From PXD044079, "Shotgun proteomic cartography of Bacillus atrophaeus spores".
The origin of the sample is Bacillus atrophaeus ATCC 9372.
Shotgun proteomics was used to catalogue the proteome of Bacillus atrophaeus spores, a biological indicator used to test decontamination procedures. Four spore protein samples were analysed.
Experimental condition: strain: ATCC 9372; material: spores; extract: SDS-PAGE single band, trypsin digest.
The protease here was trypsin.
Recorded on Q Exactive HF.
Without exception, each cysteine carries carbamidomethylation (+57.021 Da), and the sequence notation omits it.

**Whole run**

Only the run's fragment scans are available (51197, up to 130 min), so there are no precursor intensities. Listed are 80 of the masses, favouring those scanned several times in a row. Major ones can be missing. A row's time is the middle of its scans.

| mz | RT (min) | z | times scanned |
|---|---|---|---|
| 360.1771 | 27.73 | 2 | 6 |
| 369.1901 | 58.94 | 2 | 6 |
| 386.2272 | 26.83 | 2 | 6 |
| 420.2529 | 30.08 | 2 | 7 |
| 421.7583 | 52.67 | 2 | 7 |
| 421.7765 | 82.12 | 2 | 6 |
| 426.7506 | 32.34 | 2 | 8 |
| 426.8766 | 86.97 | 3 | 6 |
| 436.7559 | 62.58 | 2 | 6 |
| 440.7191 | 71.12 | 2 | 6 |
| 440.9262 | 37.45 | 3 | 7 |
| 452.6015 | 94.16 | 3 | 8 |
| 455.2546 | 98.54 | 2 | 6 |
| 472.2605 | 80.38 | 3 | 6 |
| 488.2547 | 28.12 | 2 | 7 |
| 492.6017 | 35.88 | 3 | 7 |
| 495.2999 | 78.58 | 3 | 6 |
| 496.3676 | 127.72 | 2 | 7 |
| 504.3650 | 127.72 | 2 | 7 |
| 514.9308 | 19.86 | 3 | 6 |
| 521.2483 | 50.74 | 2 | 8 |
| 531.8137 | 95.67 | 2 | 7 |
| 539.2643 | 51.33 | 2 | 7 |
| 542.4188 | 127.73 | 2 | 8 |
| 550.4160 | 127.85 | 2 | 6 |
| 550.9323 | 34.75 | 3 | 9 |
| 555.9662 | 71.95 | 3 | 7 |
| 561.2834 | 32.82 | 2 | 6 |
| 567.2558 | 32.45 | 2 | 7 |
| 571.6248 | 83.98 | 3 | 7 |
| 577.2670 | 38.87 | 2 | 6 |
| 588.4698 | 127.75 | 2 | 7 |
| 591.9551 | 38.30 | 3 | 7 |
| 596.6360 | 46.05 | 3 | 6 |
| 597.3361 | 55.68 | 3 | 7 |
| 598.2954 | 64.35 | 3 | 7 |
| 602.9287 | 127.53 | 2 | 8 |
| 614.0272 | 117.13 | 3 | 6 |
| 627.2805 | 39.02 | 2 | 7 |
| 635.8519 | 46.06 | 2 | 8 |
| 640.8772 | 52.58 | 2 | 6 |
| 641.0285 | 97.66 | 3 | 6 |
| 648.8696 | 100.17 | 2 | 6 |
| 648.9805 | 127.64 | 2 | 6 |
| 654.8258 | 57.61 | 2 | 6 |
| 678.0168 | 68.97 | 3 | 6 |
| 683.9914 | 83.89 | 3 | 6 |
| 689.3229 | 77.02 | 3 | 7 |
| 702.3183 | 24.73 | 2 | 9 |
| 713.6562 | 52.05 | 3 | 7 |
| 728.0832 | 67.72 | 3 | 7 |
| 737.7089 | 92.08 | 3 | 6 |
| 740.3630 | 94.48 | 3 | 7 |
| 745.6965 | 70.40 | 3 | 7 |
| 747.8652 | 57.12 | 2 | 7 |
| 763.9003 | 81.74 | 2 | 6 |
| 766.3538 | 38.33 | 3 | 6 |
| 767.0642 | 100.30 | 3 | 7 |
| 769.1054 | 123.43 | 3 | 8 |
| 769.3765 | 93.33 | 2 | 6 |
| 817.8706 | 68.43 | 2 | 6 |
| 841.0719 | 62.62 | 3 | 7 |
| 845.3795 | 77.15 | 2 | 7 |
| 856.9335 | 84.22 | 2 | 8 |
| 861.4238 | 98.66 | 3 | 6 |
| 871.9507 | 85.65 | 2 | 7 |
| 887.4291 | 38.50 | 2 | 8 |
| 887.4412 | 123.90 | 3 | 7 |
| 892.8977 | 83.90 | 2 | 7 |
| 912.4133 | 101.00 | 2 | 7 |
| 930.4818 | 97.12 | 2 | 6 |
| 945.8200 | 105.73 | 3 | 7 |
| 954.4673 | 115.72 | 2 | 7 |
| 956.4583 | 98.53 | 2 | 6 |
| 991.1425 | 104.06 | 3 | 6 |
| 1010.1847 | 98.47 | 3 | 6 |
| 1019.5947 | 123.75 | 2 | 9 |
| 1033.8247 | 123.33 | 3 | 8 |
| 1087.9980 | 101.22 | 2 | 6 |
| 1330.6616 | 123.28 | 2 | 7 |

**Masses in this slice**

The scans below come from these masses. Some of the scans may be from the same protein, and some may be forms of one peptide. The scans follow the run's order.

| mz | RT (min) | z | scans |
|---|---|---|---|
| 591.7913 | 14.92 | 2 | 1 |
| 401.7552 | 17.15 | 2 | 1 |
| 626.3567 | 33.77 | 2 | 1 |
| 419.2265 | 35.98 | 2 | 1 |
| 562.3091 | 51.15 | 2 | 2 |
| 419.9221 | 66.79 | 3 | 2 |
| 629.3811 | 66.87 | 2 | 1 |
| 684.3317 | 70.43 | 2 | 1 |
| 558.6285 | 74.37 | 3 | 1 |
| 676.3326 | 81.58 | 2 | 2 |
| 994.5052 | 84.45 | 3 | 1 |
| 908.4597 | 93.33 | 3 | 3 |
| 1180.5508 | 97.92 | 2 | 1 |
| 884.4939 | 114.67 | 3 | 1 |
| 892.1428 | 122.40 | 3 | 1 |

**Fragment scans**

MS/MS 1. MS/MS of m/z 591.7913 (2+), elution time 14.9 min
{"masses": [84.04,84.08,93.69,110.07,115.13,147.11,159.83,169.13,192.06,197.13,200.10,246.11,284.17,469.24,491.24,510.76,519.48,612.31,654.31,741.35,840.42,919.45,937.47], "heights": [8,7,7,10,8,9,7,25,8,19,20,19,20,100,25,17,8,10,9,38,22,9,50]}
Suggested sequence: SGTPVEEAQHK
Match confidence: high, 99%
Alternative assignments: none close
Source protein: Diadenylate cyclase (dacA, A0ABN3ZLC7)
Fragment assignments: 469.24 [y8^2] | 937.47 [y8] | 741.35 [y6] | 169.13 [internal-PV-28] | 840.42 [y7] | 200.10 [internal-AQ] | 284.17 [y2] | 246.11 [b3] | 197.13 [internal-PV] | 510.76 [y9-18^2] | 110.07 [immonium H] | 612.31 [y5] | 919.45 [y8-18] | 654.31 [internal-PVEEAQ] | 147.11 [y1] | 84.04 [immonium E-18] | 84.08 [immonium K-17]

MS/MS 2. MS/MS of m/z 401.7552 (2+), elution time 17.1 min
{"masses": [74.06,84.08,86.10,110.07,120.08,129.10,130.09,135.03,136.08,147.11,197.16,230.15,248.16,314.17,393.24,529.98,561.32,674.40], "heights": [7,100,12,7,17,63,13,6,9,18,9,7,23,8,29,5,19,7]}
Suggested sequence: KLDVVTK
Match confidence: low, 45%
Alternative assignments: KIEAITK [low, 45%]
The fragments do not clearly separate these candidates.
Fragment assignments, taking the likeliest candidate: 84.08 [immonium K-17] | 129.10 [y1-18] | 393.24 [p-17^2] | 248.16 [y2] | 561.32 [y5] | 147.11 [y1] | 130.09 [y1-17] | 86.10 [immonium L/I] | 314.17 [internal-DVV] | 230.15 [y2-18] | 674.40 [y6] | 74.06 [immonium T]

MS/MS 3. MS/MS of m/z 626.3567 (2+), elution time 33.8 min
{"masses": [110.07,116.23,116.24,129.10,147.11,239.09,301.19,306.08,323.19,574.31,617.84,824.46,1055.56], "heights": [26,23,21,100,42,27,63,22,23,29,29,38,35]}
Suggested sequence: KEGLHILENAK
Match confidence: fairly high, 90%
Alternative assignments: none close
Source protein: Universal stress protein (BATR1942_17650, A0ABM5M2S6)
Fragment assignments: 129.10 [y1-18] | 147.11 [y1] | 824.46 [y7] | 574.31 [y5] | 617.84 [p-17^2] | 110.07 [immonium H]

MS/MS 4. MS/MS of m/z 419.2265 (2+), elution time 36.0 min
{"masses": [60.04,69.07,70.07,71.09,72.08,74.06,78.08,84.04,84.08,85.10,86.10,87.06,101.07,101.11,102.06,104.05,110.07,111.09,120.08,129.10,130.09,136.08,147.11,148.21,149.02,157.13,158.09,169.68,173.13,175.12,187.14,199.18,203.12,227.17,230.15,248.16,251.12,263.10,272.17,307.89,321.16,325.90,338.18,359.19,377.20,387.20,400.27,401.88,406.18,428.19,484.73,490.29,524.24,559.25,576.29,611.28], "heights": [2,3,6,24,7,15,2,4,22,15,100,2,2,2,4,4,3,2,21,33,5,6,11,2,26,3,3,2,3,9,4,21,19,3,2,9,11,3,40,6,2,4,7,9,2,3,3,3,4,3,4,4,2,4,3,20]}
Suggested sequence: ILSGEYR
Match confidence: fairly high, 95%
Alternative assignments: none close
Source protein: DUF4263 domain-containing protein (BATR1942_00120, A0ABM5LSY5)
Fragment assignments: 86.10 [immonium L/I] | 199.18 [a2] | 611.28 [y5] | 175.12 [y1] | 338.18 [y2] | 136.08 [immonium Y] | 84.04 [immonium E-18] | 102.06 [immonium E] | 158.09 [y1-17] | 227.17 [b2] | 524.24 [y4] | 60.04 [immonium S] | 321.16 [y2-17]

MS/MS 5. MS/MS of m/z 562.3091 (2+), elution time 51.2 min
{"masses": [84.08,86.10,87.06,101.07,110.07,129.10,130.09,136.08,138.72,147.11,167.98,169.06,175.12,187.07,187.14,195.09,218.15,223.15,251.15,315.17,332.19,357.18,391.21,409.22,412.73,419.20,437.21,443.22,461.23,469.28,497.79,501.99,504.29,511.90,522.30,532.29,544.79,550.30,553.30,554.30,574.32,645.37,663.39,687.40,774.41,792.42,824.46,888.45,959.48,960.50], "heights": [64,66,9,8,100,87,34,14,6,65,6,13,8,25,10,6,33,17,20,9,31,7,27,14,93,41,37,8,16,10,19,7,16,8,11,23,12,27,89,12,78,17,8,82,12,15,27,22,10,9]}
Compared with scan 3, the neutral mass is about 128.10 Da lighter. Recurring here: scan 3's y1, y5 and y7.
Suggested sequence: EGLHILENAK
Match confidence: high, 99%
Alternative assignments: none close
Source protein: Universal stress protein (BATR1942_17650, A0ABM5M2S6)
Fragment assignments: 110.07 [immonium H] | 412.73 [y7^2] | 553.30 [p-18^2] | 129.10 [y1-18] | 687.40 [y6] | 574.32 [y5] | 86.10 [immonium L/I] | 147.11 [y1] | 84.08 [immonium K-17] | 419.20 [b4-18] | 437.21 [b4] | 130.09 [y1-17] | 218.15 [y2] | 332.19 [y3] | 824.46 [y7] | 550.30 [b5] | 187.07 [b2] | 532.29 [b5-18] | 888.45 [b8-18] | 251.15 [internal-LH] | 497.79 [y9^2] | 645.37 [b6-18] | 223.15 [internal-LH-28] | 461.23 [y4] | 792.42 [b7] | 409.22 [a4] | 169.06 [b2-18] | 774.41 [b7-18] | 522.30 [a5] | 469.28 [y8^2] | 87.06 [immonium N] | 315.17 [y3-17] | 443.22 [y4-18] | 357.18 [internal-LEN]

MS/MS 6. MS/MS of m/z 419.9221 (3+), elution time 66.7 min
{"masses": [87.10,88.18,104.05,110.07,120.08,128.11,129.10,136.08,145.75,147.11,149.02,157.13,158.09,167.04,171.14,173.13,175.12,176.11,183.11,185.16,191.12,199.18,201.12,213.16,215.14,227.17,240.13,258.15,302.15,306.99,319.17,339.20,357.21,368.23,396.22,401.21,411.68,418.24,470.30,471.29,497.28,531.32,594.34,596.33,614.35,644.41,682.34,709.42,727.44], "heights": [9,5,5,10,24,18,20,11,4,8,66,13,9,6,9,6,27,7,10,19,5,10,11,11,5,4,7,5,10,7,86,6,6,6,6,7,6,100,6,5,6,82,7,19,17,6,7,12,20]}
Suggested sequence: EKGVSLIIVGSR
Match confidence: high, 98%
Alternative assignments: none close
Source protein: Universal stress protein (BATR1942_17650, A0ABM5M2S6)
Fragment assignments: 418.24 [y4] | 319.17 [y3] | 531.32 [y5] | 175.12 [y1] | 727.44 [b7] | 596.33 [b6-18] | 185.16 [internal-IV-28] | 614.35 [b6] | 709.42 [b7-18] | 213.16 [internal-IV] | 201.12 [internal-SL] | 199.18 [internal-LI-28] | 302.15 [y3-17] | 183.11 [internal-SL-18] | 158.09 [y1-17] | 401.21 [y4-17] | 240.13 [b2-18] | 470.30 [b9^2] | 396.22 [b4-18] | 173.13 [internal-SL-28] | 644.41 [y6] | 357.21 [internal-GVSL] | 258.15 [b2] | 227.17 [internal-LI]

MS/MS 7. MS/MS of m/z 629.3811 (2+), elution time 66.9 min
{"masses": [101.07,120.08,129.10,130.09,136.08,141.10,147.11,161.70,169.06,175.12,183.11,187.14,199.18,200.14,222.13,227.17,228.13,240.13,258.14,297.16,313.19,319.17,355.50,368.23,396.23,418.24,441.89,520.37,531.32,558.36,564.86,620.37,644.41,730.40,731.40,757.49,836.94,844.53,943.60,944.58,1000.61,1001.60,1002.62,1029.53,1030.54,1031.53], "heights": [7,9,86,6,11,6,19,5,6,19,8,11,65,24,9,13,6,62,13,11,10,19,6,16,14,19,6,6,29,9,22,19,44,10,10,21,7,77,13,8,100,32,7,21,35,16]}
Same neutral mass as scan 6, in a different charge state and at about the same time. Shared peaks include scan 6's b2, y1, y3, y4, y5 and y6.
Suggested sequence: EKGVSLIIVGSR
Match confidence: high, 99%
Alternative assignments: none close
Source protein: Universal stress protein (BATR1942_17650, A0ABM5M2S6)
Fragment assignments: 1000.61 [y10] | 844.53 [y8] | 199.18 [internal-LI-28] | 240.13 [b2-18] | 644.41 [y6] | 531.32 [y5] | 564.86 [y11^2] | 757.49 [y7] | 175.12 [y1] | 620.37 [p-18^2] | 319.17 [y3] | 418.24 [y4] | 396.23 [b4-18] | 227.17 [internal-LI] | 258.14 [b2] | 943.60 [y9] | 297.16 [b3-18]

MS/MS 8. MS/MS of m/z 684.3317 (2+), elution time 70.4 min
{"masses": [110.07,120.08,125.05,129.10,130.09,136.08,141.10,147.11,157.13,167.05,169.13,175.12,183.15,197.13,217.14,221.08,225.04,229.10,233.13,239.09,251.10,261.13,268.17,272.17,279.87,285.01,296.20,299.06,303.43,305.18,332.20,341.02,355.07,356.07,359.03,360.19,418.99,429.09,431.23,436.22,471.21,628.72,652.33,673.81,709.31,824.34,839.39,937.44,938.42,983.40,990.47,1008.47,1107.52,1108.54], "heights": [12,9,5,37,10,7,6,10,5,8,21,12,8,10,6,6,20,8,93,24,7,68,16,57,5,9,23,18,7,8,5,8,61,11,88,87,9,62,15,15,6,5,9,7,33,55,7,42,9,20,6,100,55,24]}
Suggested sequence: M[Oxidation]LVAIDGSEMSAK
Match confidence: high, 99%
Alternative assignments: none close
Source protein: Universal stress protein (BATR1942_17650, A0ABM5M2S6)
Fragment assignments: 1008.47 [y10] | 233.13 [a2] | 360.19 [b3] | 261.13 [b2] | 824.34 [y8] | 1107.52 [y11] | 937.44 [y9] | 129.10 [y1-18] | 709.31 [y7] | 296.20 [b3-64] | 431.23 [b4] | 436.22 [y4] | 197.13 [b2-64] | 147.11 [y1] | 130.09 [y1-17] | 652.33 [p-64^2] | 305.18 [y3] | 332.20 [a3]

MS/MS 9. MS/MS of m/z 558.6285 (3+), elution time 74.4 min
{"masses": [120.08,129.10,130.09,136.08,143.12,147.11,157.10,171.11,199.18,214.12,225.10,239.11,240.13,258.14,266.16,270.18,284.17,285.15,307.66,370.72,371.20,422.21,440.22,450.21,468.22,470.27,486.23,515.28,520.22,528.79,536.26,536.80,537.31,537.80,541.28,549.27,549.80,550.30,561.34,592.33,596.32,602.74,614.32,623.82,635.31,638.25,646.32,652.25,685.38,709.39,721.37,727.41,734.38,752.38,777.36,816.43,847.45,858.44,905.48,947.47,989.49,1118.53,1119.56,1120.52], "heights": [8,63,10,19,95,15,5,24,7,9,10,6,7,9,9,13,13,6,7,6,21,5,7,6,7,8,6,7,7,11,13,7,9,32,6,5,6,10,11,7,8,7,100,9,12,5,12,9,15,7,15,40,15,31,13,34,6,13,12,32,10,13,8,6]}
Suggested sequence: GISGLKEMMLGSVSHK
Match confidence: high, 99%
Alternative assignments: none close
Source protein: Universal stress protein (BATR1942_17650, A0ABM5M2S6)
Fragment assignments: 614.32 [y6] | 143.12 [a2] | 129.10 [y1-18] | 727.41 [y7] | 816.43 [b8] | 947.47 [b9] | 752.38 [y14^2] | 171.11 [b2] | 371.20 [y3] | 685.38 [b7] | 147.11 [y1] | 284.17 [y2] | 1118.53 [y10] | 858.44 [y8] | 130.09 [y1-17] | 989.49 [y9] | 225.10 [internal-SH] | 623.82 [y11^2] | 258.14 [b3] | 266.16 [y2-18] | 470.27 [y4] | 596.32 [y6-18] | 709.39 [y7-18] | 240.13 [b3-18] | 520.22 [internal-KEMM] | 307.66 [y6^2]

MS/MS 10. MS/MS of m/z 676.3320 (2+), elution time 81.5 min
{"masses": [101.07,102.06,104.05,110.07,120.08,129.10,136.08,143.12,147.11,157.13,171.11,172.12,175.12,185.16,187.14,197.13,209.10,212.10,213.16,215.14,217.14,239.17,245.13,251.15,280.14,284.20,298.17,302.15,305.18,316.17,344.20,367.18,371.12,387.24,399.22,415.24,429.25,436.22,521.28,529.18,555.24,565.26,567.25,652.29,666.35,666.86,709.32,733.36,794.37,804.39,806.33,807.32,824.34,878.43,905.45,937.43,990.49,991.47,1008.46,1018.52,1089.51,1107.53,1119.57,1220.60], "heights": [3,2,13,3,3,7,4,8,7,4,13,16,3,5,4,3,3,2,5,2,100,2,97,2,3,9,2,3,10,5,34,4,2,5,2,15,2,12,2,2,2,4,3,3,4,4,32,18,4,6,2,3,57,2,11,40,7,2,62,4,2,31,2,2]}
Relative to scan 8, the neutral mass is about 16.00 Da lighter. The peaks in common include scan 8's y1, y3, y4, y7, y8, y9, y10 and y11. Shifted by that mass: that scan's b2 to 245.13, b3 to 344.20, b4 to 415.24.
Suggested sequence: MLVAIDGSEMSAK
Match confidence: high, 99%
Alternative assignments: none close
Source protein: Universal stress protein (BATR1942_17650, A0ABM5M2S6)
Fragment assignments: 217.14 [a2] | 245.13 [b2] | 1008.46 [y10] | 824.34 [y8] | 937.43 [y9] | 344.20 [b3] | 709.32 [y7] | 1107.53 [y11] | 415.24 [b4] | 104.05 [immonium M] | 171.11 [internal-VA] | 436.22 [y4] | 305.18 [y3] | 284.20 [internal-LVA] | 143.12 [internal-VA-28] | 147.11 [y1] | 129.10 [y1-18] | 213.16 [internal-LV] | 185.16 [internal-LV-28] | 387.24 [a4] | 565.26 [y5] | 652.29 [y6] | 807.32 [y8-17] | 806.33 [y8-18] | 1089.51 [y11-18] | 399.22 [internal-VAID] | 102.06 [immonium E]
Likely also present: AHALQGDTLTITAPNEFAR (3+, m/z 676.02): 175.12 [y1] | 209.10 [b2] | 280.14 [b3] | 521.28 [b5] | 733.36 [y6] | 794.37 [b8] | 905.45 [y8] | 1119.57 [y10]

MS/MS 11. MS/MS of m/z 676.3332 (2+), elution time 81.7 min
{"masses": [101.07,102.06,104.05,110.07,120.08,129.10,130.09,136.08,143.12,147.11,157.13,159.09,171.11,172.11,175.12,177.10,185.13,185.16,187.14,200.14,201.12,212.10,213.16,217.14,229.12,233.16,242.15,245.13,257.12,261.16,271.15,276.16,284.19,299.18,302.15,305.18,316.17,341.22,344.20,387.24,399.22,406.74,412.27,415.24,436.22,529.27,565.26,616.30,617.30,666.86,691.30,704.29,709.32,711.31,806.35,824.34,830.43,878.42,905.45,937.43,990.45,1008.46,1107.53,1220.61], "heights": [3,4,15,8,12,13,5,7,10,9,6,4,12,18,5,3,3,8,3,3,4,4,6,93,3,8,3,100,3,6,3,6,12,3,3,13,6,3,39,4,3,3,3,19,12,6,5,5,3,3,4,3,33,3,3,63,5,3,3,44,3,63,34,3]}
The same precursor as scan 10 and at about the same time. Recurring here: scan 10's y3, y4, y5, y7, y8, y9, y10 and y11.
Suggested sequence: MLVAIDGSEMSAK
Match confidence: high, 99%
Alternative assignments: none close
Source protein: Universal stress protein (BATR1942_17650, A0ABM5M2S6)
Fragment assignments: 245.13 [b2] | 217.14 [a2] | 1008.46 [y10] | 824.34 [y8] | 937.43 [y9] | 344.20 [b3] | 1107.53 [y11] | 709.32 [y7] | 415.24 [b4] | 104.05 [immonium M] | 305.18 [y3] | 129.10 [y1-18] | 436.22 [y4] | 171.11 [internal-VA] | 284.19 [internal-LVA] | 143.12 [internal-VA-28] | 147.11 [y1] | 185.16 [internal-LV-28] | 157.13 [internal-AI-28] | 213.16 [internal-LV] | 130.09 [y1-17] | 565.26 [y5] | 387.24 [a4] | 201.12 [y2-17] | 102.06 [immonium E] | 691.30 [y7-18] | 229.12 [internal-ID] | 399.22 [internal-VAID] | 1220.61 [y12] | 200.14 [y2-18] | 185.13 [internal-AI] | 990.45 [y10-18]

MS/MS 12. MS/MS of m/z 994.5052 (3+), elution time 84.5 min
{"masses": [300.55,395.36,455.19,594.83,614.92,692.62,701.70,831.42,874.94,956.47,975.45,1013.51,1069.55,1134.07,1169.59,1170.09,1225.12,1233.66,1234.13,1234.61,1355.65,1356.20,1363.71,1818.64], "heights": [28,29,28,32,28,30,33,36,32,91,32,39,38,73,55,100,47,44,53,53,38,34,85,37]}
Suggested sequence: AAESGVQ[Deamidated]AEIIYAQGEPAHEILNNAKEK
Match confidence: medium, 70%
Alternative assignments: AAESGVQAEIIYAQGEPAHEILNNAKEK as its M+1 isotope [very low, 20%]
The extra dalton could be deamidation or an isotope peak.
Source protein: Universal stress protein (BATR1942_17650, A0ABM5M2S6)
Fragment assignments, taking the likeliest candidate: 1170.09 [y21^2 iso1] | 956.47 [y17^2] | 1363.71 [y12] | 1134.07 [y20^2] | 1169.59 [y21^2] | 1234.13 [y22^2] | 1225.12 [y22-18^2] | 1355.65 [y25^2] | 1069.55 [y19^2] | 874.94 [y16^2]

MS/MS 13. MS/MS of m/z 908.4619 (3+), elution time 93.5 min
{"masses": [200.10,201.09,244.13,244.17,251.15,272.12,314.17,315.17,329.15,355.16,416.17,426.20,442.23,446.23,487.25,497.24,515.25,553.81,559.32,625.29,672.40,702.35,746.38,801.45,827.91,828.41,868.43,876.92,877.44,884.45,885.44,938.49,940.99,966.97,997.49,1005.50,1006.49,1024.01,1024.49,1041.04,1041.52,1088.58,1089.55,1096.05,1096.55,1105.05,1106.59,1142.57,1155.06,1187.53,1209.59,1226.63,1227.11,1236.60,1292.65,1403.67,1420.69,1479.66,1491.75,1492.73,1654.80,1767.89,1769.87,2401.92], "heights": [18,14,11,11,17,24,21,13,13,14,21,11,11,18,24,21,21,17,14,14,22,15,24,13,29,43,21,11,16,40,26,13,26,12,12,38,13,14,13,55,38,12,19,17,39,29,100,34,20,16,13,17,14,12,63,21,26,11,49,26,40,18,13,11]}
Suggested sequence: AAESGVQAEIIYAQGEPAHEILNNAK
Match confidence: high, 99%
Alternative assignments: none close
Source protein: Universal stress protein (BATR1942_17650, A0ABM5M2S6)
Fragment assignments: 1106.59 [y10] | 1292.65 [y12] | 1041.04 [y19^2] | 1491.75 [y14] | 828.41 [y15^2 iso1] | 884.45 [y16^2] | 1654.80 [y15] | 1096.55 [y20-17^2] | 1005.50 [y18^2] | 1105.05 [y20^2] | 827.91 [y15^2] | 940.99 [y17^2] | 1420.69 [y13] | 746.38 [y14^2] | 487.25 [a6] | 272.12 [b3] | 672.40 [y6] | 314.17 [internal-AEI] | 1403.67 [y13-17] | 497.24 [b6-18] | 416.17 [b5] | 515.25 [b6] | 1089.55 [y10-17] | 200.10 [internal-QA] | 1767.89 [y16] | 446.23 [y4] | 553.81 [y10^2] | 1226.63 [y23^2] | 1096.05 [y20-18^2] | 702.35 [y13-17^2] | 201.09 [internal-AE] | 625.29 [b7-18] | 559.32 [y5] | 938.49 [y8] | 315.17 [y3-17] | 801.45 [y7] | 329.15 [internal-QAE] | 1088.58 [y10-18] | 442.23 [internal-QAEI] | 244.13 [a3]

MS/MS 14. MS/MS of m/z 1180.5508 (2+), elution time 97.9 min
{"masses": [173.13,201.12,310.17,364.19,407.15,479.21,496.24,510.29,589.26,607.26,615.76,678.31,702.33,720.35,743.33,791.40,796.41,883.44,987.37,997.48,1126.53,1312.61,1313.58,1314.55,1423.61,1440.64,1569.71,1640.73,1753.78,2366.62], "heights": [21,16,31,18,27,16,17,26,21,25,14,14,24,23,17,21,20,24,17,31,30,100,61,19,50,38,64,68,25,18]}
Suggested sequence: SLYDQLAEQGEENSGTQSLYK
Match confidence: high, 99%
Alternative assignments: none close
Source protein: Beta-hydroxyacid dehydrogenase (BATR1942_04745, A0ABN3Z7Z6)
Fragment assignments: 1312.61 [y12] | 1640.73 [y15] | 1569.71 [y14] | 1423.61 [y13-17] | 1440.64 [y13] | 997.48 [y9] | 310.17 [y2] | 1126.53 [y10] | 407.15 [internal-YDQ] | 510.29 [y4] | 1753.78 [y16] | 607.26 [b5] | 883.44 [y8] | 702.33 [b6-18] | 720.35 [b6] | 173.13 [a2] | 791.40 [b7] | 589.26 [b5-18] | 796.41 [y7] | 364.19 [b3] | 201.12 [b2] | 479.21 [b4]

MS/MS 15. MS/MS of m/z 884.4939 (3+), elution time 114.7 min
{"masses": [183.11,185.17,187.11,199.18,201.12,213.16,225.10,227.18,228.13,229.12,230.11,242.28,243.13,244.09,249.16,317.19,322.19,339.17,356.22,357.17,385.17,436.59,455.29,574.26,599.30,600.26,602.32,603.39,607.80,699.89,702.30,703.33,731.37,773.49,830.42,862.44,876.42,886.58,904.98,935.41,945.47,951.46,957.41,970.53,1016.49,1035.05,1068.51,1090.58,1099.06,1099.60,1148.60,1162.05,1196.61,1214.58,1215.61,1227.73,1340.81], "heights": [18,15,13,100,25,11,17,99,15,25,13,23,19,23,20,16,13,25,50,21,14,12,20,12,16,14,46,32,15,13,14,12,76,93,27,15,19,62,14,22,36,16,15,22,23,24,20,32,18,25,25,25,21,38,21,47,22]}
Suggested sequence: LLEVQENELDQLNNLIGITNIKK
Match confidence: fairly high, 90%
Alternative assignments: none close
Source protein: DUF4263 domain-containing protein (BATR1942_00120, A0ABM5LSY5)
Fragment assignments: 199.18 [a2] | 227.18 [b2] | 773.49 [y7] | 886.58 [y8] | 356.22 [b3] | 1227.73 [y11] | 603.39 [y5] | 1090.58 [y19-17^2] | 339.17 [internal-EVQ-18] | 1035.05 [y18^2] | 1340.81 [y12] | 970.53 [y17^2] | 357.17 [internal-EVQ] | 455.29 [b4]

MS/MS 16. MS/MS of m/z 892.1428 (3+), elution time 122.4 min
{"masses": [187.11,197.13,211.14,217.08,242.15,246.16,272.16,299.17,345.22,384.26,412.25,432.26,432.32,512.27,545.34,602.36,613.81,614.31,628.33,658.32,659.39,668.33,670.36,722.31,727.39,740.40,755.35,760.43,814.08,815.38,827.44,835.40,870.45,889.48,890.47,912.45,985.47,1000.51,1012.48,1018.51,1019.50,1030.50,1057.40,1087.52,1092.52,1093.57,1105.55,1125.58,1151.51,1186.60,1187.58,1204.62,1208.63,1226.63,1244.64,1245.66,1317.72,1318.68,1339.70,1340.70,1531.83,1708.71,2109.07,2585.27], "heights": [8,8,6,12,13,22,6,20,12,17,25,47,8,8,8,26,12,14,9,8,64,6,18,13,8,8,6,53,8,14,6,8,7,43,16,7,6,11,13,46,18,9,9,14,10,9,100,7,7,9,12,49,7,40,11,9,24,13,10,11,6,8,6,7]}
Suggested sequence: AAVGISEVTDSLTIIVSEETGGISVAR
Match confidence: high, 99%
Alternative assignments: none close
Source protein: Diadenylate cyclase (dacA, A0ABN3ZLC7)
Fragment assignments: 1105.55 [y11] | 659.39 [y7] | 760.43 [y8] | 1204.62 [y12] | 432.26 [y4] | 1018.51 [y10] | 889.48 [y9] | 1226.63 [b13-18] | 602.36 [y6] | 412.25 [b5] | 1317.72 [y13] | 246.16 [y2] | 299.17 [b4] | 384.26 [a5] | 242.15 [b3] | 1012.48 [b11-18] | 1187.58 [y12-17] | 345.22 [y3] | 217.08 [internal-SE] | 1000.51 [y10-18] | 1340.70 [b14-18 iso1] | 1244.64 [b13] | 1339.70 [b14-18] | 1186.60 [y12-18] | 1030.50 [b11] | 628.33 [b7] | 727.39 [b8] | 545.34 [y5] | 187.11 [internal-VS] | 1125.58 [b12-18] | 1208.63 [y24-17^2] | 1531.83 [y15]

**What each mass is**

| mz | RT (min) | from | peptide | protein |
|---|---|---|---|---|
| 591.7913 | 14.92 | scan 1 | SGTPVEEAQHK | dacA |
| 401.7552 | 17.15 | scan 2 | KLDVVTK (only a guess) | - |
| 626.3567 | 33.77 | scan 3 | KEGLHILENAK | Universal stress protein (A0ABM5M2S6) |
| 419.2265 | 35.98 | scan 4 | ILSGEYR | DUF4263 domain-containing protein (A0ABM5LSY5) |
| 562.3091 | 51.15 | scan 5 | EGLHILENAK | Universal stress protein (A0ABM5M2S6) |
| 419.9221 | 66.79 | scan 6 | EKGVSLIIVGSR | Universal stress protein (A0ABM5M2S6) |
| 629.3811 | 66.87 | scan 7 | EKGVSLIIVGSR | Universal stress protein (A0ABM5M2S6) |
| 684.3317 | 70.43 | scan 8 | M[Oxidation]LVAIDGSEMSAK | Universal stress protein (A0ABM5M2S6) |
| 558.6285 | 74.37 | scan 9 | GISGLKEMMLGSVSHK | Universal stress protein (A0ABM5M2S6) |
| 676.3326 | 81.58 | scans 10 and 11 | MLVAIDGSEMSAK | Universal stress protein (A0ABM5M2S6) |
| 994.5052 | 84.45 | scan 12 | AAESGVQ[Deamidated]AEIIYAQGEPAHEILNNAKEK (uncertain) | Universal stress protein (A0ABM5M2S6) |
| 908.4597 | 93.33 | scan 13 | AAESGVQAEIIYAQGEPAHEILNNAK | Universal stress protein (A0ABM5M2S6) |
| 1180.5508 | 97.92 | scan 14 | SLYDQLAEQGEENSGTQSLYK | Beta-hydroxyacid dehydrogenase (A0ABN3Z7Z6) |
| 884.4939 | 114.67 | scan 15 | LLEVQENELDQLNNLIGITNIKK | DUF4263 domain-containing protein (A0ABM5LSY5) |
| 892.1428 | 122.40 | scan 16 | AAVGISEVTDSLTIIVSEETGGISVAR | dacA |

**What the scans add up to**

- Scans 1 and 16: 2 peptides of Diadenylate cyclase (dacA, A0ABN3ZLC7). These scans cover residues 101-111 and 206-232 of its 273 residues.
- Scans 3, 5, 6, 7, 8, 9, 10, 11, 12 and 13: 7 peptides of Universal stress protein (BATR1942_17650, A0ABM5M2S6). These scans cover residues 5-17, 69-79 and 82-135 of its 148 residues.
- Scans 4 and 15: 2 peptides of DUF4263 domain-containing protein (BATR1942_00120, A0ABM5LSY5). These scans cover residues 166-188 and 270-276 of its 372 residues.